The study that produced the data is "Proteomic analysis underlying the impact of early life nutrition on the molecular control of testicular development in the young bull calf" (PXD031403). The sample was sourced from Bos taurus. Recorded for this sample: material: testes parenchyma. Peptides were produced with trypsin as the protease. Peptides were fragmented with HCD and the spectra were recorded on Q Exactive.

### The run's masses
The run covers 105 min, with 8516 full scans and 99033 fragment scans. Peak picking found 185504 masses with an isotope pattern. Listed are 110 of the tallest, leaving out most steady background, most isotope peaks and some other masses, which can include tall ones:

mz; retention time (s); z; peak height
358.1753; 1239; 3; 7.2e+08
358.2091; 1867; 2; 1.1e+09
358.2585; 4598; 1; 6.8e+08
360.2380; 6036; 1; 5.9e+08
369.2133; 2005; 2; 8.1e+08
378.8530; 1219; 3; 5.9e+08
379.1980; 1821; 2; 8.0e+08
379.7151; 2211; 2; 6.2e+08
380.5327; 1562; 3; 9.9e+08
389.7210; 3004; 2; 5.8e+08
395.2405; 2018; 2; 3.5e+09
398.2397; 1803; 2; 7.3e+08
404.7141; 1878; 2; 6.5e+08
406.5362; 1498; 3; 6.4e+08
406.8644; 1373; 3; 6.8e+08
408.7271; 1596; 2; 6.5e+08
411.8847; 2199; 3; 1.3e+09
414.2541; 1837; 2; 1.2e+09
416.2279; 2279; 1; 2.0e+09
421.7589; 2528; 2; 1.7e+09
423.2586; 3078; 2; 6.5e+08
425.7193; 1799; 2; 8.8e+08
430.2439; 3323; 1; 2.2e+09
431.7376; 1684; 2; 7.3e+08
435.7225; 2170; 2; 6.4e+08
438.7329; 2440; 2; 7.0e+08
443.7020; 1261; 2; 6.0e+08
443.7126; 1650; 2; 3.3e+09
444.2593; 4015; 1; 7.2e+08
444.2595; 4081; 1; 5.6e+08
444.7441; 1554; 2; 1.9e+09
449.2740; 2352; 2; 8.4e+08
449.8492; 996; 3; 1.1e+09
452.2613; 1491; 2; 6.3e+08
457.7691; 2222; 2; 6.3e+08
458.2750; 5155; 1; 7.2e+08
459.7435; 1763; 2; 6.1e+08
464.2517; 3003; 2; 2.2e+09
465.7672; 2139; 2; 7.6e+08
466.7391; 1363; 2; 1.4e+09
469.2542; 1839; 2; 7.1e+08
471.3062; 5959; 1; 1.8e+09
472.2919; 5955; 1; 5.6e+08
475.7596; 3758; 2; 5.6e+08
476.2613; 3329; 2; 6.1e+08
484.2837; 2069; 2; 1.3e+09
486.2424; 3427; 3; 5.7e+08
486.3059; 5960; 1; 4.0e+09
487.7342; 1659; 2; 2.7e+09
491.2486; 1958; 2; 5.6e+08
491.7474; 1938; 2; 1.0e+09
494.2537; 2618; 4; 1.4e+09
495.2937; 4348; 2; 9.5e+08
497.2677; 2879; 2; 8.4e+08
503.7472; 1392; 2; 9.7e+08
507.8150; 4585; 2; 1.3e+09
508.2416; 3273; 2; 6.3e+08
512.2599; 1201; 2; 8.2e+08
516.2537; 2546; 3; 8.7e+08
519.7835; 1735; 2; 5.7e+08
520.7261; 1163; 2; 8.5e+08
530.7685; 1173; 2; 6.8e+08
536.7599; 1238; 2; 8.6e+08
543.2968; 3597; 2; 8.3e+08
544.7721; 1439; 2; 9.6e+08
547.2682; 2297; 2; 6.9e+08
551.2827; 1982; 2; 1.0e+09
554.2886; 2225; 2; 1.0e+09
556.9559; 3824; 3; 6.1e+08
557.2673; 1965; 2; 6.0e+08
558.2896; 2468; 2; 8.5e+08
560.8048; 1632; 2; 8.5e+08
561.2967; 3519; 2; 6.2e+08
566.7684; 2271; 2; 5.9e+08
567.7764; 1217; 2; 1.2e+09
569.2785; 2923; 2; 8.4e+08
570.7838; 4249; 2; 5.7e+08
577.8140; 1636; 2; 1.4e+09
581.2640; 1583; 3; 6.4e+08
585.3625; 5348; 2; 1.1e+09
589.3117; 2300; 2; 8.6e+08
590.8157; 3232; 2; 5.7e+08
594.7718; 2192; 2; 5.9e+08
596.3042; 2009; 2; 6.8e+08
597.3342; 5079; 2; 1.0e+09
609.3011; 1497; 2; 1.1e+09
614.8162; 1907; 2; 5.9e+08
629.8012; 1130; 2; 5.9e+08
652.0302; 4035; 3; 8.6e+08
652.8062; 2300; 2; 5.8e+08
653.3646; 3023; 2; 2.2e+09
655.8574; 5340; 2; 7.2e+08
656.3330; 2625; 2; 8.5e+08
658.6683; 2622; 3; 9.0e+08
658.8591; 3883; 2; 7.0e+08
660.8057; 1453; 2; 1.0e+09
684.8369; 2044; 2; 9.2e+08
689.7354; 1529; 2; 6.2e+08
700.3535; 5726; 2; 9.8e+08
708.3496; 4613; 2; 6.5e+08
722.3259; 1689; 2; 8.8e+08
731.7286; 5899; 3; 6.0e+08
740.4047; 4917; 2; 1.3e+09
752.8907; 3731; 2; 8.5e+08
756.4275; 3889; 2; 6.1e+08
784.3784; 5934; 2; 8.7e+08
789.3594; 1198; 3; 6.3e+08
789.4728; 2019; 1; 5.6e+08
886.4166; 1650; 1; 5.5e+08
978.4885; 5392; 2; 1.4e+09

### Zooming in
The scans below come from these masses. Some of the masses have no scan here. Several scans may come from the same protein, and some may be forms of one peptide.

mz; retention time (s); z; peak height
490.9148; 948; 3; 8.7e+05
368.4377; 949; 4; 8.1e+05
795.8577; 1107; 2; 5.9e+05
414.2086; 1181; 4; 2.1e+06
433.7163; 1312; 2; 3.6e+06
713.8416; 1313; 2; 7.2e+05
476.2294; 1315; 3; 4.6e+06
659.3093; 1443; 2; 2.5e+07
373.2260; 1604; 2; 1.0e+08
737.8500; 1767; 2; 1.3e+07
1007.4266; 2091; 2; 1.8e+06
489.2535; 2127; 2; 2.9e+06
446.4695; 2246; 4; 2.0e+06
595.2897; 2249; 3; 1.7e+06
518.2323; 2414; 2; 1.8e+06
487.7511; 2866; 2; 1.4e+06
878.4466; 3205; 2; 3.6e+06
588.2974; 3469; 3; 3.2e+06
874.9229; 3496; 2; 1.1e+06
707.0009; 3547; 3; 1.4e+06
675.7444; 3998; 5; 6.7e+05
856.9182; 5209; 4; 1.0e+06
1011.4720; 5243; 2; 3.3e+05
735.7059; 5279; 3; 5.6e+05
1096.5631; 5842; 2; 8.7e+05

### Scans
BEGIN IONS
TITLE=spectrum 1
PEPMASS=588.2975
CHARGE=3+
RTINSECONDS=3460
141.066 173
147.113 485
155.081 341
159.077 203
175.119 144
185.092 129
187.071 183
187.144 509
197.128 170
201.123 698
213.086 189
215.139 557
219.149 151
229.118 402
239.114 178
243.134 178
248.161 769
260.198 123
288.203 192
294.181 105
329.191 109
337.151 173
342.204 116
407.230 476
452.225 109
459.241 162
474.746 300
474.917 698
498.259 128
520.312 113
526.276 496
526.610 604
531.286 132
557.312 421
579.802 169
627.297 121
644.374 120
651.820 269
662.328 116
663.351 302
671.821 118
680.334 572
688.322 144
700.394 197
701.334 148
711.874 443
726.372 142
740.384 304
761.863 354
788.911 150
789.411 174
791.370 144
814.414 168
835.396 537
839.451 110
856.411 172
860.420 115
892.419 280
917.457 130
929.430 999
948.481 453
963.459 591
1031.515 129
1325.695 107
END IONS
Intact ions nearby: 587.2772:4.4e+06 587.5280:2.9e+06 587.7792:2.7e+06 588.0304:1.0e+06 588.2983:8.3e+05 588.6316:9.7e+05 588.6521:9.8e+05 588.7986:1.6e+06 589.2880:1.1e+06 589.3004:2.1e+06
Interpreted peaks: 526.610 (y15+++ iso1), 526.276 (y15+++), 147.113 (y1), 407.230 (y3), 711.874 (y13++), 557.312 (y10++), 740.384 (y14++), 663.351 (y12++), 159.077 (a2), 187.071 (b2), 789.411 (y15++ iso1), 788.911 (y15++), 520.312 (y4), 329.191 (y5++), 1325.695 (y12)
First choice: GEPGPPDANGTLHLPYK, confident
From: Ribosome binding protein 1 (RRBP1, F1MDC1)

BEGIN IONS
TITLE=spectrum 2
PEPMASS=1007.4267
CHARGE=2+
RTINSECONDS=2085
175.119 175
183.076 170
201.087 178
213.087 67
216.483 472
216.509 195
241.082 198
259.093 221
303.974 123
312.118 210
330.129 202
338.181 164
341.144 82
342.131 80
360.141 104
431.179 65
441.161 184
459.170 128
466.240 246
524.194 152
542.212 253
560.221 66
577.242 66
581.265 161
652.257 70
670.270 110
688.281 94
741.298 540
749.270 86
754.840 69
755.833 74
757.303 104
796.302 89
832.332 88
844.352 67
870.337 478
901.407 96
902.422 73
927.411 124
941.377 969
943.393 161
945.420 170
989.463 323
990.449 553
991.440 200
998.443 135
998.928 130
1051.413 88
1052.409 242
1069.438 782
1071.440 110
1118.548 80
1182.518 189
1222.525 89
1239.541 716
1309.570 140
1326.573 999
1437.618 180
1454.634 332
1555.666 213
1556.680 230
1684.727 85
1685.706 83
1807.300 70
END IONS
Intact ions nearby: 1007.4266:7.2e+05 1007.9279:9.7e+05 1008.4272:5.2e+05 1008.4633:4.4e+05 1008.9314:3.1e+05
Interpreted peaks: 1326.573 (y11), 941.377 (y7), 1069.438 (y8), 1239.541 (y10), 741.298 (y5), 870.337 (y6), 1454.634 (y12), 542.212 (b5-H2O), 466.240 (y3), 1052.409 (y8-NH3), 1556.680 (y13 iso1), 259.093 (int(EE)), 1555.666 (y13), 312.118 (b3-H2O), 330.129 (b3), 241.082 (int(EE-H2O)), 1182.518 (y9), 441.161 (b4-H2O), 1437.618 (y12-NH3), 201.087 (b2), 175.119 (y1), 183.076 (b2-H2O), 945.420 (b9), 338.181 (y2), 581.265 (y4), 459.170 (b4), 927.411 (b9-H2O), 670.270 (b6-H2O), 360.141 (int(EET)), 757.303 (b7-H2O), 688.281 (b6), 1222.525 (y10-NH3), 832.332 (b8), 1684.727 (y14), 342.131 (int(EET-H2O)), 560.221 (b5), 431.179 (a4)
First choice: EAEETQSGLQAEC(cam)DQYR, confident
From: Ribosome binding protein 1 (RRBP1, F1MDC1)

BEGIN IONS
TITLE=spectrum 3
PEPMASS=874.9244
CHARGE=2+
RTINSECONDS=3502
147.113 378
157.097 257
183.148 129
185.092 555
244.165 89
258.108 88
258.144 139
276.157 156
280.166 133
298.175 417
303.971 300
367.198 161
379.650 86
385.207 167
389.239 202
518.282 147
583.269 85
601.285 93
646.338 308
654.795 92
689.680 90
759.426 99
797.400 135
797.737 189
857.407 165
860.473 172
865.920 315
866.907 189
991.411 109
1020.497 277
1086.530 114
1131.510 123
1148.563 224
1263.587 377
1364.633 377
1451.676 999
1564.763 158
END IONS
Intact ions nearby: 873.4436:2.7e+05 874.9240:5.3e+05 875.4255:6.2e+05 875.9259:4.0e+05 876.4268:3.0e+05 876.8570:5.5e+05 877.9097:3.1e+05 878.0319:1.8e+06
Interpreted peaks: 1451.676 (y12), 185.092 (b2), 298.175 (b3), 147.113 (y1), 1263.587 (y10), 1364.633 (y11), 865.920 (p-H2O++), 646.338 (y5), 1020.497 (y8), 157.097 (a2), 1148.563 (y9), 389.239 (y3), 860.473 (y7), 385.207 (b4), 367.198 (b4-H2O), 1564.763 (y13), 276.157 (y2), 518.282 (y4), 258.144 (y2-H2O), 280.166 (b3-H2O), 759.426 (y6), 601.285 (b6), 258.108 (int(QE)), 583.269 (b6-H2O)
First choice: SPISTDQC(cam)TIQELEK, confident
From: Leucine zipper tumor suppressor 1 (LZTS1, E1BHA0)

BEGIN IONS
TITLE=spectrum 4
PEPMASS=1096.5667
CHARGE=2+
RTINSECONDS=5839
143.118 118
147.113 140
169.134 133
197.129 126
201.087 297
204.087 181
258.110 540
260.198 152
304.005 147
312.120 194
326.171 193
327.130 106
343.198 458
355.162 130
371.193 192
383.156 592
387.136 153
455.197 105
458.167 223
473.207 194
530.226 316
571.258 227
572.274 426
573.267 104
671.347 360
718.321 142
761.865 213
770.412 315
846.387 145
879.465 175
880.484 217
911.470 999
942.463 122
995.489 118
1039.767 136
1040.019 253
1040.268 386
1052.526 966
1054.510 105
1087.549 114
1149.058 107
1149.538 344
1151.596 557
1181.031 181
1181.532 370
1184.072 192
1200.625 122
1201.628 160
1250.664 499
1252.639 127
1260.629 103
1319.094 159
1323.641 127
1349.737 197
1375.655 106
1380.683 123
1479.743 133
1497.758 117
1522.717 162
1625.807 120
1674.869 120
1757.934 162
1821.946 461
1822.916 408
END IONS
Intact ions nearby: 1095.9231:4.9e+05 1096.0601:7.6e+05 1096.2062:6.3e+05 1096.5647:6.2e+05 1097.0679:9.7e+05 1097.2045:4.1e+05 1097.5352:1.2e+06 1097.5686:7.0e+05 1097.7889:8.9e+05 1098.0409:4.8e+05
Interpreted peaks: 911.470 (y17++), 1052.526 (y10), 1151.596 (y11), 258.110 (b3), 1250.664 (y12), 1821.946 (y17), 343.198 (a4), 572.274 (int(PVEM(ox)V)), 671.347 (int(PVEM(ox)VV)), 201.087 (b2), 880.484 (y8), 1349.737 (y13), 473.207 (int(PVEM(ox))), 326.171 (int(PVE)), 371.193 (b4), 879.465 (y17-CH4SO++), 1757.934 (y17-CH4SO), 260.198 (y2), 147.113 (y1), 1479.743 (y14-NH3), 942.463 (b9), 1625.807 (y15), 1087.549 (p-H2O++)
First choice: AEGIPVEM(ox)VVVGDDSAFTVLK, confident
From: Triokinase/FMN cyclase (TKFC, Q58DK4)

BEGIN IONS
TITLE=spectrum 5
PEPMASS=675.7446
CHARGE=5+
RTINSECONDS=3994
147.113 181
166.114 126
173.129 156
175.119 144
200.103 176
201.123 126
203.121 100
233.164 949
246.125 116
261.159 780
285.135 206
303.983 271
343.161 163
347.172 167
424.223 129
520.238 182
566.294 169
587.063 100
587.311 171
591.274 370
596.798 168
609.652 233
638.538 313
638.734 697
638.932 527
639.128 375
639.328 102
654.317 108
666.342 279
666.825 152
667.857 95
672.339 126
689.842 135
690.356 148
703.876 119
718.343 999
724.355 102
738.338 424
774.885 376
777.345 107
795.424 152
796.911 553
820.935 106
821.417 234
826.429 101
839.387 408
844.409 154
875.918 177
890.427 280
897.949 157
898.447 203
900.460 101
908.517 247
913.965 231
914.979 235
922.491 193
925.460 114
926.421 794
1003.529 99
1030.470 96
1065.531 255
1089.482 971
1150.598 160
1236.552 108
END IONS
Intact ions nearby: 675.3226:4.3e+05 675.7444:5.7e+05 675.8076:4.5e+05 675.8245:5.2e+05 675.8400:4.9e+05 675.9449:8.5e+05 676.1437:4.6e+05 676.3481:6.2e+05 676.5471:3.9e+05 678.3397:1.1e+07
Interpreted peaks: 718.343 (y5), 796.911 (b14++), 774.885 (y13++), 666.342 (b18+++), 609.652 (b16+++), 913.965 (b16++), 898.447 (y7-H2O), 596.798 (y9++), 175.119 (y1), 689.842 (y11++), 672.339 (p-NH3^5), 166.114 (y2++), 654.317 (y10++), 1030.470 (b9)
First choice: ADFREPNAEVPRPIPHIGADYIPTEEERR, probable
From: OCIA domain-containing protein 1 (Ociad1, Q5E948)
Likely also present: LFYSTFATEDR [z=2] - 261.159 (b2), 424.223 (b3), 520.238 (y4), 591.274 (y5), 738.338 (y6), 839.387 (y7), 926.421 (y8), 1089.482 (y9), 1236.552 (y10)

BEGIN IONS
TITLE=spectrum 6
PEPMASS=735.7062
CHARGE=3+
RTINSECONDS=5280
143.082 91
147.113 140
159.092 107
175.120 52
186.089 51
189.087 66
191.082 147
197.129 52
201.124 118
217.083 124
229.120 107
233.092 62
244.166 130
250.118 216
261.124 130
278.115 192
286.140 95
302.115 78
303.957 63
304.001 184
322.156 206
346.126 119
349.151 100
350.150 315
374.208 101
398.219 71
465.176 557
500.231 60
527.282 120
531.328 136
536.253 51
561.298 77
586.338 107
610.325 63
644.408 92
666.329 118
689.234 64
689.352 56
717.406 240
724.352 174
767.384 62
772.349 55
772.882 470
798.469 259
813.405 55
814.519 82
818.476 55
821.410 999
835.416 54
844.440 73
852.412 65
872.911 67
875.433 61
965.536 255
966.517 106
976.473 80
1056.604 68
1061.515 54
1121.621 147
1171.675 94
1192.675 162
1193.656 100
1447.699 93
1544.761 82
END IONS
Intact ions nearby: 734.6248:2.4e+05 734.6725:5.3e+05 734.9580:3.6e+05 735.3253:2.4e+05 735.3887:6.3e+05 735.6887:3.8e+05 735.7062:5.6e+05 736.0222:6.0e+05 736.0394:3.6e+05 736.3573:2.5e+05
Interpreted peaks: 531.328 (y5), 159.092 (imm. W), 644.408 (y6), 814.519 (y8), 844.440 (y16++), 500.231 (b5-H2O), 175.120 (y1)
First choice: ETSVTPSNM(ox)WGGQGLLGVSIR, probable
From: Golgi reassembly stacking protein 2 (GORASP2, A0A3Q1MS08)
Likely also present: YWDVPPPGFEHITPMQYK [z=3] - 147.113 (y1), 350.150 (b2), 465.176 (b3), 666.329 (y5), 767.384 (y6), 1544.761 (y13)

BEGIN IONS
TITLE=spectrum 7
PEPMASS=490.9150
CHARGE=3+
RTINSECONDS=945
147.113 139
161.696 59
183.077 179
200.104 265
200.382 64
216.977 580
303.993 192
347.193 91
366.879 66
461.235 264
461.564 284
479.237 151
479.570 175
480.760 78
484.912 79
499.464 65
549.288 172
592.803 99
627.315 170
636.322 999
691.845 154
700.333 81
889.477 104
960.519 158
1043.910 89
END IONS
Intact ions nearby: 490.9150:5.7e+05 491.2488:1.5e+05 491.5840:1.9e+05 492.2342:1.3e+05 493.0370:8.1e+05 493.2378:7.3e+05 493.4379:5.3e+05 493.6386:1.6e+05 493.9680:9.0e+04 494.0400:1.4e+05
Interpreted peaks: 636.322 (y12++), 200.104 (b2), 461.235 (b9-NH3++), 183.077 (b2-NH3), 549.288 (y10++), 627.315 (y12-H2O++), 960.519 (y9), 691.845 (y13-NH3++), 147.113 (y1), 889.477 (y8), 592.803 (y11++), 347.193 (y3), 484.912 (p-H2O+++), 480.760 (y9++)
First choice: AQSSHASLRADAEK, confident
From: Ribosome binding protein 1 (RRBP1, F1MDC1)

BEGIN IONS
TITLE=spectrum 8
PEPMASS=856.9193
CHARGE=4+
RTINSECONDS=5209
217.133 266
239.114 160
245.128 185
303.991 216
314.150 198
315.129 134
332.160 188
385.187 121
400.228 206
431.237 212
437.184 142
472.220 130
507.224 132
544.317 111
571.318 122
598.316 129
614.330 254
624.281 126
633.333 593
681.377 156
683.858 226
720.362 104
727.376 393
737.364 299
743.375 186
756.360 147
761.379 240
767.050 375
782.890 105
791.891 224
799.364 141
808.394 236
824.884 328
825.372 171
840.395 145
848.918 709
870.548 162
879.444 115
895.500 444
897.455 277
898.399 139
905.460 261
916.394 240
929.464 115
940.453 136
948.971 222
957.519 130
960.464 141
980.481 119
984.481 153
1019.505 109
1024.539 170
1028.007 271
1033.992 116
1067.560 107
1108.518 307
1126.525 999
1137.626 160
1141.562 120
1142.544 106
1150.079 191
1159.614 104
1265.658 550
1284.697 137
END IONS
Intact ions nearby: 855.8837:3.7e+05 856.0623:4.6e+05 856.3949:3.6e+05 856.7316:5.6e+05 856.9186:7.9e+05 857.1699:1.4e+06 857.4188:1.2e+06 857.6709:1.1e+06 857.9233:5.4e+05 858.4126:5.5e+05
Interpreted peaks: 1126.525 (b9), 848.918 (y16++), 633.333 (y12++), 1265.658 (y12), 727.376 (y14++), 767.050 (y22+++), 1108.518 (b9-H2O), 737.364 (int(PHYEPI)), 897.455 (y8), 1028.007 (y20++), 217.133 (int(PF-CO)), 905.460 (y17++), 916.394 (b7), 683.858 (y13++), 791.891 (y15++), 948.971 (y18++), 431.237 (y4), 314.150 (int(PFS-H2O)), 1150.079 (y22++), 332.160 (int(PFS)), 245.128 (int(PF)), 681.377 (y6), 984.481 (y19++), 840.395 (y16-NH3++), 799.364 (b14-H2O++), 940.453 (y18-NH3++), 507.224 (b8++), 624.281 (b5), 1141.562 (y22-NH3++), 879.444 (y8-H2O), 544.317 (y5), 1019.505 (y20-NH3++), 1067.560 (y10), 782.890 (y15-H2O++)
First choice: EM(ox)LPHYEPIPFSASLNESTPTGITDHIAQGR, confident
From: a variant or close relative of OCIA domain-containing protein 1 (Ociad1, Q5E948)

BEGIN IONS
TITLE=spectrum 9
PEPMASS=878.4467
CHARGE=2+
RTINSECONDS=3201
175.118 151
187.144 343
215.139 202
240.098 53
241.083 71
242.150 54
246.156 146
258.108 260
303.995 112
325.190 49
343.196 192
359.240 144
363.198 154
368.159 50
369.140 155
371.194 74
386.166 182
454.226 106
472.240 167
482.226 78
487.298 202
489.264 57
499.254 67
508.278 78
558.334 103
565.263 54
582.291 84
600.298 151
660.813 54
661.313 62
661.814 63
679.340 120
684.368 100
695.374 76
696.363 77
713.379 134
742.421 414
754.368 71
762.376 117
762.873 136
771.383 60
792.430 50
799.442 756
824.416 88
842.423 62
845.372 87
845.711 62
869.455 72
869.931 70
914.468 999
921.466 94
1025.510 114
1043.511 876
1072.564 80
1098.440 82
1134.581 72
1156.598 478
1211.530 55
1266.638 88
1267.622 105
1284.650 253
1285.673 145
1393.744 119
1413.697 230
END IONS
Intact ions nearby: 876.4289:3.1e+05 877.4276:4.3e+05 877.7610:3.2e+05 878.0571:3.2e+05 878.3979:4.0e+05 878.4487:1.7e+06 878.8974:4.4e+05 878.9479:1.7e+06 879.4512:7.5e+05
Interpreted peaks: 914.468 (y9), 1043.511 (y10), 799.442 (y8), 1156.598 (y11), 742.421 (y7), 187.144 (a2), 258.108 (int(QE)), 1284.650 (y12), 1413.697 (y13), 487.298 (y4), 215.139 (b2), 343.196 (b3), 386.166 (int(QEQ)), 472.240 (b4), 600.298 (b5), 175.118 (y1), 246.156 (y2), 359.240 (y3), 762.873 (y14-NH3++), 713.379 (b6), 762.376 (y14-H2O++), 1025.510 (y10-H2O), 454.226 (b4-H2O), 1267.622 (y12-NH3), 558.334 (y5), 1266.638 (y12-H2O), 824.416 (b7-H2O), 582.291 (b5-H2O), 696.363 (b6-NH3), 695.374 (b6-H2O), 371.194 (int(LQE)), 869.931 (p-NH3++), 499.254 (int(LQEQ)), 842.423 (b7), 771.383 (y14++), 242.150 (int(LQ)), 240.098 (int(QE-H2O)), 368.159 (int(QEQ-H2O)), 325.190 (b3-H2O)
First choice: TLQEQLEN(deam)GPSAQLAR, confident
From: Ribosome binding protein 1 (RRBP1, F1MDC1)

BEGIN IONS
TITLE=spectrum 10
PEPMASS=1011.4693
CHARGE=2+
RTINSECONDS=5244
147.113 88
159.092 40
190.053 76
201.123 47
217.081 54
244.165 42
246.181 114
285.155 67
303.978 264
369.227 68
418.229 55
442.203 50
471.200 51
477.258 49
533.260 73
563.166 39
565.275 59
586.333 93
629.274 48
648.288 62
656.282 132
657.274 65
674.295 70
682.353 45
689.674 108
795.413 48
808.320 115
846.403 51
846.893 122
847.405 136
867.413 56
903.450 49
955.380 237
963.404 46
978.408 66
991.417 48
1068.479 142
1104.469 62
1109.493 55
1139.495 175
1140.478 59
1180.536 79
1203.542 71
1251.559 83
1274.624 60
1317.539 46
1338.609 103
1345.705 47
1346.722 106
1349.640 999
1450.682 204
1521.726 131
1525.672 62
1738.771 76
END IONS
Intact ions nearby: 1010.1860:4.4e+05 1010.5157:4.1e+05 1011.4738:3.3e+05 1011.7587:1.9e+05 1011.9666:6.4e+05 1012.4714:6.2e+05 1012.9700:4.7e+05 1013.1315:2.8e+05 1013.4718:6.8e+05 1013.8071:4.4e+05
Interpreted peaks: 846.893 (y16++), 1338.609 (y13), 147.113 (y1), 1251.559 (y12), 1180.536 (y11), 1109.493 (y10), 217.081 (b2), 903.450 (y17++), 477.258 (y4), 159.092 (imm. W)
First choice: TDLPAWSAAM(ox)DAGLEAMQK, likely / TDLPAWSAAMDAGLEAM(ox)QK, unlikely
The fragments leave the site open.
From: Triokinase/FMN cyclase (TKFC, Q58DK4)

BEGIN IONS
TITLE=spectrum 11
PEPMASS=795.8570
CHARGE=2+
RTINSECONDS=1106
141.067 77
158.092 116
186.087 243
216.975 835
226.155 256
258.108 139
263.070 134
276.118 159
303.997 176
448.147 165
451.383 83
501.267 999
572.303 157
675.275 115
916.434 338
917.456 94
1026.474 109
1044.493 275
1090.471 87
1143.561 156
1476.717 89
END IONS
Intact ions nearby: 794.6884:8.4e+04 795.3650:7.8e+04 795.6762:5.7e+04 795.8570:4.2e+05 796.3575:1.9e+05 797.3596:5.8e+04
Interpreted peaks: 501.267 (y4), 916.434 (y8), 1044.493 (y9), 226.155 (int(PK)), 186.087 (b2), 448.147 (b4), 276.118 (y2), 572.303 (y5), 1143.561 (y10), 258.108 (y2-H2O), 263.070 (int(DM(ox))), 158.092 (a2), 675.275 (b6), 1026.474 (y9-H2O)
First choice: NADM(ox)VQSQEAPKQE, confident
From: Ribosome binding protein 1 (RRBP1, F1MDC1)

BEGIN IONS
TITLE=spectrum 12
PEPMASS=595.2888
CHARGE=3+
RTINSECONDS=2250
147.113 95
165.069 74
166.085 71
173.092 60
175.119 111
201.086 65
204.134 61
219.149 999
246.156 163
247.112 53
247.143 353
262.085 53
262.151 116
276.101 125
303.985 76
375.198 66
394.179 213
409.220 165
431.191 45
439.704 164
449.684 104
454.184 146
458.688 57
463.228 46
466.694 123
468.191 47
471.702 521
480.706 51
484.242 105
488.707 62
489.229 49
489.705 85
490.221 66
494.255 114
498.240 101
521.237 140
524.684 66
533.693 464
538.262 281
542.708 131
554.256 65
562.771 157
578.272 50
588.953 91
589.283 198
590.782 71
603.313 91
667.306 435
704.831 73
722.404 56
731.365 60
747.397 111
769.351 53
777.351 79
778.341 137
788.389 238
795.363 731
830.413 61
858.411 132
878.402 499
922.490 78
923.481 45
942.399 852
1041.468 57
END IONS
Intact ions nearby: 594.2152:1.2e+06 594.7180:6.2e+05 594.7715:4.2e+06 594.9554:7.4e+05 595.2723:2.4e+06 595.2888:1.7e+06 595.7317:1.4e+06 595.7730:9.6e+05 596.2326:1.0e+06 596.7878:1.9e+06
Interpreted peaks: 788.389 (y7), 589.283 (p-NH3+++), 246.156 (y2), 858.411 (b7), 747.397 (y13++), 175.119 (y1), 498.240 (b8++), 603.313 (y5), 588.953 (p-H2O+++), 704.831 (b12++), 590.782 (b10++), 375.198 (y3), 490.221 (y4), 830.413 (a7), 731.365 (y6), 769.351 (b13++), 262.085 (a2), 489.229 (b8-H2O++), 463.228 (y8++)
First choice: C(cam)EELRGLHGQLDEAR as its M+1 isotope, confident
From: Ribosome binding protein 1 (RRBP1, F1MDC1)

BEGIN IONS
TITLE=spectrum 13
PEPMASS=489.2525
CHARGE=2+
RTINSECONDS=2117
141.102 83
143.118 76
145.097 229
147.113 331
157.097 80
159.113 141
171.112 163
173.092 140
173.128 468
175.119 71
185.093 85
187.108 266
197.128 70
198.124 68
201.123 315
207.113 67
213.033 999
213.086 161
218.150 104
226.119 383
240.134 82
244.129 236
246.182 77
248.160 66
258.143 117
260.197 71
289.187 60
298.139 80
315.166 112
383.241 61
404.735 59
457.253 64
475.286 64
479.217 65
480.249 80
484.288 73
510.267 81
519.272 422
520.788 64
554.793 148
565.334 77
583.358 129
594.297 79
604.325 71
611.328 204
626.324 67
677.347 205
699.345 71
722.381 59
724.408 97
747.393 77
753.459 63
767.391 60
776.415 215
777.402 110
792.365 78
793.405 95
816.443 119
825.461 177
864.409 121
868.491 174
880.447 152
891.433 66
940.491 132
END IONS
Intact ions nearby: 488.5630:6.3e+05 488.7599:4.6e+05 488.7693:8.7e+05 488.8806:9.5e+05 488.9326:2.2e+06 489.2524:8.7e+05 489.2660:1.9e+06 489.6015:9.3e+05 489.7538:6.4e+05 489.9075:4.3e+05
Interpreted peaks: 147.113 (y1), 880.447 (y8), 816.443 (y8-CH4SO), 185.093 (b2), 157.097 (a2), 480.249 (p-H2O++), 260.197 (y2), 457.253 (p-CH4SO++), 767.391 (b8-CH4SO), 722.381 (y6)
First choice: PSADLM(ox)SLK, probable
From: sphinganine-1-phosphate aldolase (SGPL1, A0A3Q1LM94)
Likely also present: IGSVAPDTINNHVK [z=3] - 171.112 (b2), 246.182 (y2), 258.143 (b3), 383.241 (y3), 611.328 (y5), 724.408 (y6), 825.461 (y7), 940.491 (y8)

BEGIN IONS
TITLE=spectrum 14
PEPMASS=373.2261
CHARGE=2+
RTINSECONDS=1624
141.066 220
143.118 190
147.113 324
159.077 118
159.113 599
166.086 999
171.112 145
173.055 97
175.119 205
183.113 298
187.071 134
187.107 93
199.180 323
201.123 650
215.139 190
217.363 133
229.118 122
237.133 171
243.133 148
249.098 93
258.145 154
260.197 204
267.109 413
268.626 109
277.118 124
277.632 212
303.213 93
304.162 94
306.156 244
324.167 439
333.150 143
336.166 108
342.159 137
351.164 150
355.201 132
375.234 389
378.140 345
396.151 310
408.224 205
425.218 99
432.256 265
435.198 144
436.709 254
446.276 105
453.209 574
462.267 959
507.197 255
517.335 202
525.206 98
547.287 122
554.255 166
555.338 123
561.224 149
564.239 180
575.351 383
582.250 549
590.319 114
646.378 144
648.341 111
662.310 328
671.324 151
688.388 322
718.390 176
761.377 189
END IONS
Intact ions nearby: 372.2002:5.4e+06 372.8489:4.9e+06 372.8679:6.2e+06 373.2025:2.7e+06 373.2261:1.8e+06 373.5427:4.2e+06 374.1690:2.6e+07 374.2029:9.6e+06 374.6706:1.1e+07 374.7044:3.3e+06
Interpreted peaks: 147.113 (y1), 143.118 (a2), 258.145 (b3), 171.112 (b2), 646.378 (y6)
First choice: VASVLEK, unlikely / VETGVLK, unlikely
The evidence is split between these peptides.
From: SH3 domain-binding protein 4 (SH3BP4, E1BB46), if the peptide is right

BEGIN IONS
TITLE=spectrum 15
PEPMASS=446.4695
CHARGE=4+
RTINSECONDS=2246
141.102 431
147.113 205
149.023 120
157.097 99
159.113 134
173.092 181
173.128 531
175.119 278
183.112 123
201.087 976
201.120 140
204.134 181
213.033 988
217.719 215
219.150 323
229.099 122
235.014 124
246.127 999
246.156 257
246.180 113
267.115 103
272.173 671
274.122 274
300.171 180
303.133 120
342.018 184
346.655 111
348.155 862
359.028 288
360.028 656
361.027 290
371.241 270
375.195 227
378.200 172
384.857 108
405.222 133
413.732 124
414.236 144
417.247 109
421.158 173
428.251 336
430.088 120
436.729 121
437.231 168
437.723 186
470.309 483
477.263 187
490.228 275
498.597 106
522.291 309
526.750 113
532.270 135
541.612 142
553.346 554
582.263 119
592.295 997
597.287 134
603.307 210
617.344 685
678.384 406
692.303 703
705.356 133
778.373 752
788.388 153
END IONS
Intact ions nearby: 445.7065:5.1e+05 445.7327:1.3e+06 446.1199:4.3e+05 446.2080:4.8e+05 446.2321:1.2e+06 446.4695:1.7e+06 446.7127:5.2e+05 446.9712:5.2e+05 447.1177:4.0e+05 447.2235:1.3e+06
Interpreted peaks: 175.119 (y1), 490.228 (y4), 246.156 (y2), 375.195 (y3), 603.307 (y5), 788.388 (y7), 541.612 (y14+++), 582.263 (b10-NH3++), 526.750 (b9++), 498.597 (y13+++)
First choice: C(cam)EELRGLHGQLDEAR, probable
From: Ribosome binding protein 1 (RRBP1, F1MDC1)

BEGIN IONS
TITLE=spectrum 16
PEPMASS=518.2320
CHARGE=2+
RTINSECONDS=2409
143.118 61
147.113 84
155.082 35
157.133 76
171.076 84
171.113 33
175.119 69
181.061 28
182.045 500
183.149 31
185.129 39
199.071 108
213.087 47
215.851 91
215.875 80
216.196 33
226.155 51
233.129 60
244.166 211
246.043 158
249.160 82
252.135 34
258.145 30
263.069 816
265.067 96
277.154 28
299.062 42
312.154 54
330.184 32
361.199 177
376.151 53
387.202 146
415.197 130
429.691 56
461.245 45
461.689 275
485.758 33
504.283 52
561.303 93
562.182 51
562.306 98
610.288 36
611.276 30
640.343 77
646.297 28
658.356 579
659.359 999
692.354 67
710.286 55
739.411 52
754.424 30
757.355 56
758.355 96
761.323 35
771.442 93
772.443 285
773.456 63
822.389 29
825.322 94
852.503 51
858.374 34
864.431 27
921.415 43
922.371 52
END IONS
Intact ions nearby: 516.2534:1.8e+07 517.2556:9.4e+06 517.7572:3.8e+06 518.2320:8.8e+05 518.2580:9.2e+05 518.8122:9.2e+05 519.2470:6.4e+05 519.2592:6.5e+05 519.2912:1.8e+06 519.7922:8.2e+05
Interpreted peaks: 461.689 (y7++), 361.199 (y2), 825.322 (y6), 175.119 (y1), 429.691 (y7-CH4SO++), 710.286 (y5), 922.371 (y7), 761.323 (y6-CH4SO), 858.374 (y7-CH4SO), 183.149 (a2), 646.297 (y5-CH4SO)
First choice: LPDSM(ox)DWR, probable
From: Cathepsin S (CTSS, P25326)

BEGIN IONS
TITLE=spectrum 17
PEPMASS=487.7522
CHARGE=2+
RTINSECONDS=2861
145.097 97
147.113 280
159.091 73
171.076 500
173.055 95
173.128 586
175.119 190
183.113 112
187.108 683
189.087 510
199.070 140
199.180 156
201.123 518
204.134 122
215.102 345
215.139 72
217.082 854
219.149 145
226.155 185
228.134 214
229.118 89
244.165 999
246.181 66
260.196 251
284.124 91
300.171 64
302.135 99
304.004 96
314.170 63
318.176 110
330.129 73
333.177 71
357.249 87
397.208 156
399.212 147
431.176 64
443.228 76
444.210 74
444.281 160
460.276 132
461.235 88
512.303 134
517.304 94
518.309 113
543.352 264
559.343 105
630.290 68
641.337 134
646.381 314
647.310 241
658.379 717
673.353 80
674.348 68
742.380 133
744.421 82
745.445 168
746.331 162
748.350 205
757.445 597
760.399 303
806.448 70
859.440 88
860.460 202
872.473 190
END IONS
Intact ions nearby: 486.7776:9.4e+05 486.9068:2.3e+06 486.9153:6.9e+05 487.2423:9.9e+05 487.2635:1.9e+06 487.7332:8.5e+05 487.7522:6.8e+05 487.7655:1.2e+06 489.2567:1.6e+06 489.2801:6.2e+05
Interpreted peaks: 187.108 (a2), 215.102 (b2), 760.399 (y6), 147.113 (y1), 647.310 (y5), 204.134 (y2), 461.235 (y4), 443.228 (y4-H2O), 444.210 (y4-NH3), 159.091 (imm. W), 333.177 (y3), 630.290 (y5-NH3)
First choice: DVLWQEGK, confident
From: sphinganine-1-phosphate aldolase (SGPL1, A0A3Q1LM94)
Likely also present: TDVDVSLPK [z=2] - 217.082 (b2), 244.165 (y2), 357.249 (y3), 431.176 (b4), 444.281 (y4), 543.352 (y5), 658.379 (y6), 757.445 (y7), 872.473 (y8)

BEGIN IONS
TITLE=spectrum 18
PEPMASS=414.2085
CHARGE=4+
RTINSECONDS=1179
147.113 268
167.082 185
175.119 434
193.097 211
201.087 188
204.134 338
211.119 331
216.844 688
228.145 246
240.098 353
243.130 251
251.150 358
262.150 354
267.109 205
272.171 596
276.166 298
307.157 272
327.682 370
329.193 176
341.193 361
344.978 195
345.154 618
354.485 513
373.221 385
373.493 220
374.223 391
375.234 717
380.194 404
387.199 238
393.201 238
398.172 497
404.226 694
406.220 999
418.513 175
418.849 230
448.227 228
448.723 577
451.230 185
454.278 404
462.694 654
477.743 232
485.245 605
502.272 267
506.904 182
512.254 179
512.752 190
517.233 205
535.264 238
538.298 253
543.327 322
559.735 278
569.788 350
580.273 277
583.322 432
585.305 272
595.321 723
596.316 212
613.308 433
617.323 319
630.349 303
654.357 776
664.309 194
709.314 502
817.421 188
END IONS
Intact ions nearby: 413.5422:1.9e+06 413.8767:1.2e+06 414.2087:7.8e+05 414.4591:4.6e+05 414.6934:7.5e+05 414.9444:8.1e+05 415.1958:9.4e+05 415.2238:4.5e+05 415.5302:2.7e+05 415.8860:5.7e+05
Interpreted peaks: 654.357 (y6), 485.245 (b4), 448.723 (y8-NH3++), 613.308 (b5), 583.322 (y5), 380.194 (int(ELH)), 454.278 (y4), 327.682 (y6++), 341.193 (y3), 204.134 (y2), 211.119 (b2-NH3), 307.157 (b5++), 147.113 (y1), 243.130 (b4++), 228.145 (b2), 393.201 (y7++), 448.227 (y8-H2O++), 512.752 (y9-NH3++), 451.230 (int(AELH)), 512.254 (y9-H2O++), 329.193 (a3)
First choice: AREQQQQMAELHGK, confident
From: Ribosome binding protein 1 (RRBP1, F1MDC1)

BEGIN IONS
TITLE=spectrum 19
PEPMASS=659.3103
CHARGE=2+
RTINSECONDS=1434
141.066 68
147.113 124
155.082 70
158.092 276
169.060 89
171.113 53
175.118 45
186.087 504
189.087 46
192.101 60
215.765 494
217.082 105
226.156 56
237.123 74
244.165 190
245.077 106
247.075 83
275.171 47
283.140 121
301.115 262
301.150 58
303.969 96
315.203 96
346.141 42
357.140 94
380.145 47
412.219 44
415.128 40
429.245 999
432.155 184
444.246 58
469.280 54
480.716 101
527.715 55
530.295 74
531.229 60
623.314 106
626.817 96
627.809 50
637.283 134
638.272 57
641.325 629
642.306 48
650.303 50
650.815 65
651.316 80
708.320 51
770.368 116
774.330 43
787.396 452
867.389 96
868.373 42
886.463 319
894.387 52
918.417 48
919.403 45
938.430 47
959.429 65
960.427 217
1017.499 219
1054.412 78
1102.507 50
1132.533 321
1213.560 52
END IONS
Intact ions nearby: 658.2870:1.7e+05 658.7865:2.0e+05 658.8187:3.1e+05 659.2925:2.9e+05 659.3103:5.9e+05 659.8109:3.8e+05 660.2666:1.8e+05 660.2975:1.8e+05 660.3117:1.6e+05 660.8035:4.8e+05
Interpreted peaks: 641.325 (y6-H2O), 186.087 (b2), 787.396 (y7), 1132.533 (y10), 886.463 (y8), 158.092 (a2), 301.115 (b3), 1017.499 (y9), 244.165 (y2), 432.155 (b4), 147.113 (y1), 770.368 (y7-NH3), 315.203 (y3), 169.060 (b2-NH3), 247.075 (int(DM)), 531.229 (b5), 444.246 (y4), 226.156 (y2-H2O), 650.303 (p-H2O++), 642.306 (y6-NH3), 346.141 (int(DMV)), 415.128 (b4-NH3)
First choice: NADMVQSQEAPK, confident
From: Ribosome binding protein 1 (RRBP1, F1MDC1)

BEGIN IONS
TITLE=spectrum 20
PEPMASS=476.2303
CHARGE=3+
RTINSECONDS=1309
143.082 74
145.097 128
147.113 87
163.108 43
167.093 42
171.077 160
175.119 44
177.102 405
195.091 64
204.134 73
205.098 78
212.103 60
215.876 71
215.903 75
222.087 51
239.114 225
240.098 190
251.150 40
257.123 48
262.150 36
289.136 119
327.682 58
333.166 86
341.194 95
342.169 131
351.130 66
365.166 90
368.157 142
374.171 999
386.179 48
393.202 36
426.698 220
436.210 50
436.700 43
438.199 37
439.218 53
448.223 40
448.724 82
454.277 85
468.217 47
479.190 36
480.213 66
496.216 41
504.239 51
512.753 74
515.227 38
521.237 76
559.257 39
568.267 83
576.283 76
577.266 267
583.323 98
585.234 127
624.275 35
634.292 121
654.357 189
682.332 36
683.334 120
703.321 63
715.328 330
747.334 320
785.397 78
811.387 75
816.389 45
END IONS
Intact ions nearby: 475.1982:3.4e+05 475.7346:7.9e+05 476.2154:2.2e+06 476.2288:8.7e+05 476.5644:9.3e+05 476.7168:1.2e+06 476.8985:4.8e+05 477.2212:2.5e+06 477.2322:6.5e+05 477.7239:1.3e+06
Against scan 18, this peptide measures about 227.14 Da lighter. Shared peaks include scan 18's y1, y2, y3, y4, y5, y6, y6++ and y7++.
Interpreted peaks: 240.098 (b2-H2O), 654.357 (y6), 368.157 (b3-H2O), 583.323 (y5), 341.194 (y3), 147.113 (y1), 454.277 (y4), 785.397 (y7), 576.283 (y10-H2O++), 512.753 (y9-NH3++), 204.134 (y2), 327.682 (y6++), 496.216 (b4-H2O), 448.223 (y8-H2O++), 393.202 (y7++), 624.275 (b5-H2O)
First choice: EQQQQMAELHGK, confident
From: Ribosome binding protein 1 (RRBP1, F1MDC1)
Likely also present: THFEYEK [z=2] - 239.114 (b2), 386.179 (b3), 439.218 (y3), 515.227 (b4), 715.328 (y5)

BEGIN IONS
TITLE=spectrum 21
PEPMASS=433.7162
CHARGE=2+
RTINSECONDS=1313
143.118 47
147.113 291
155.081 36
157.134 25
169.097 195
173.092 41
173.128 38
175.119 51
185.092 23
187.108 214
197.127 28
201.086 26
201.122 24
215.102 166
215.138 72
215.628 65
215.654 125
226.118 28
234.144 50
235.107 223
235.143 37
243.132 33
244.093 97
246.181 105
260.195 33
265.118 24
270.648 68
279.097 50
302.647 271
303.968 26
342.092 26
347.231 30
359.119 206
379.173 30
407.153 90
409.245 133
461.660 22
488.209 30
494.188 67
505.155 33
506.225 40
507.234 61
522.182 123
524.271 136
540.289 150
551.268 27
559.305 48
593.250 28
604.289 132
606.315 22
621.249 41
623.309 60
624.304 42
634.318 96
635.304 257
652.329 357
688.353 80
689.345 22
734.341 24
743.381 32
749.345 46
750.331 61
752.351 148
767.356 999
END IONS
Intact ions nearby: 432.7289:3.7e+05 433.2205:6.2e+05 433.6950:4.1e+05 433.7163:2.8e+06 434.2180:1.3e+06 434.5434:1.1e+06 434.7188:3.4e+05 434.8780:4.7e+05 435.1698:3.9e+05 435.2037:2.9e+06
Interpreted peaks: 767.356 (y6), 652.329 (y5), 147.113 (y1), 635.304 (y5-NH3), 187.108 (a2), 359.119 (int(DQD)), 215.102 (b2), 524.271 (y4), 409.245 (y3), 522.182 (int(DQDY)), 246.181 (y2), 244.093 (int(DQ)), 634.318 (y5-H2O), 407.153 (int(QDY)), 750.331 (y6-NH3), 279.097 (int(DY)), 749.345 (y6-H2O), 621.249 (b5), 506.225 (int(QDYV))
First choice: VDQDYVK, confident
From: sphinganine-1-phosphate aldolase (SGPL1, A0A3Q1LM94)

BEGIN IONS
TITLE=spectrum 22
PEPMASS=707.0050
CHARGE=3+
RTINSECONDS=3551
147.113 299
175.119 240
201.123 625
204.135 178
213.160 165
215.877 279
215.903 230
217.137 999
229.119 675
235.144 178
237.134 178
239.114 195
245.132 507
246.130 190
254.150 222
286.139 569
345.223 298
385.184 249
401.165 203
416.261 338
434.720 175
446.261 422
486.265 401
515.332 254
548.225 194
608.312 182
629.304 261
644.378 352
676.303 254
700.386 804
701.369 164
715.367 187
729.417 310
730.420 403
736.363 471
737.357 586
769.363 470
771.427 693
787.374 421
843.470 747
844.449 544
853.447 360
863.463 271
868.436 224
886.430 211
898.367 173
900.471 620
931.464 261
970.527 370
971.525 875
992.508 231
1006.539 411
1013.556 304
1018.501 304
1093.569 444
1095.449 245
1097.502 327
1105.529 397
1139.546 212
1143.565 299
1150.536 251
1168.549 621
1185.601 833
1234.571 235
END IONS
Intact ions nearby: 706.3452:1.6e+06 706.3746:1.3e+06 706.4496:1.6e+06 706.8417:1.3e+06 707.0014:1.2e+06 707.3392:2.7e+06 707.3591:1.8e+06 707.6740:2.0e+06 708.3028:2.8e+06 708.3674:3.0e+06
Interpreted peaks: 843.470 (y8), 737.357 (b8), 1093.569 (y10), 1006.539 (y9), 644.378 (y6), 416.261 (y4), 345.223 (y3), 515.332 (y5), 1095.449 (b11-NH3), 175.119 (y1), 548.225 (b11-NH3++), 608.312 (b7), 237.134 (b2)
First choice: HVAAASAEC(cam)QSYAQEVAGLR as its M+1 isotope, probable / HVAAASAEC(cam)Q(deam)SYAQEVAGLR, unlikely
Deamidation and a 13C precursor both add about 1 Da.
From: Ribosome binding protein 1 (RRBP1, F1MDC1)

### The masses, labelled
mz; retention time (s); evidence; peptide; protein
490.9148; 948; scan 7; AQSSHASLRADAEK; RRBP1
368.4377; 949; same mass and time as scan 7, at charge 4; AQSSHASLRADAEK; RRBP1
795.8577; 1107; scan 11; NADM(ox)VQSQEAPKQE; RRBP1
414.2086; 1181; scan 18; AREQQQQMAELHGK; RRBP1
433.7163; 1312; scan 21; VDQDYVK; SGPL1
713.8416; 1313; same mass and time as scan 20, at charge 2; EQQQQMAELHGK; RRBP1
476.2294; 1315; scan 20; EQQQQMAELHGK; RRBP1
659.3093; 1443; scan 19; NADMVQSQEAPK; RRBP1
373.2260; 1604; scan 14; VASVLEK (only a guess); SH3BP4, if the peptide is right
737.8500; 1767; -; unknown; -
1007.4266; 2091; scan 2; EAEETQSGLQAEC(cam)DQYR; RRBP1
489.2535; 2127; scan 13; PSADLM(ox)SLK; SGPL1
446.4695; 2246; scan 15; C(cam)EELRGLHGQLDEAR; RRBP1
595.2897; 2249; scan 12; C(cam)EELRGLHGQLDEAR as its M+1 isotope; RRBP1
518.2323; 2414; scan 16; LPDSM(ox)DWR; CTSS
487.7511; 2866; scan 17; DVLWQEGK; SGPL1
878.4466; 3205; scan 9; TLQEQLEN(deam)GPSAQLAR; RRBP1
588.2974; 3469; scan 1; GEPGPPDANGTLHLPYK; RRBP1
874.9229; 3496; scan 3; SPISTDQC(cam)TIQELEK; LZTS1
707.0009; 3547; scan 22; HVAAASAEC(cam)QSYAQEVAGLR as its M+1 isotope; RRBP1
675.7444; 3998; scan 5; ADFREPNAEVPRPIPHIGADYIPTEEERR; Ociad1
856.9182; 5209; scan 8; EM(ox)LPHYEPIPFSASLNESTPTGITDHIAQGR; a variant or close relative of Ociad1
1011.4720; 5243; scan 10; TDLPAWSAAM(ox)DAGLEAMQK (site uncertain); TKFC
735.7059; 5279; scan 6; ETSVTPSNM(ox)WGGQGLLGVSIR; GORASP2
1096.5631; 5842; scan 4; AEGIPVEM(ox)VVVGDDSAFTVLK; TKFC

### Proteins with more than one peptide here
- Scans 1, 2, 7, 9, 11, 12, 15, 18, 19, 20 and 22: 10 peptides of Ribosome binding protein 1 (RRBP1, F1MDC1). These scans cover residues 761-774, 787-803, 934-949, 1046-1073, 1085-1099, 1265-1281 and 1357-1376 of its 1551 residues.
- Scans 4 and 10: 2 peptides of Triokinase/FMN cyclase (TKFC, Q58DK4). These scans cover residues 127-147 and 466-484 of its 578 residues.
- Scans 5 and 8: 2 peptides of OCIA domain-containing protein 1 (Ociad1, Q5E948) or of its close relatives.
- Scans 13, 17 and 21: 3 peptides of sphinganine-1-phosphate aldolase (SGPL1, A0A3Q1LM94). These scans cover residues 2-10, 138-144 and 167-174 of its 598 residues.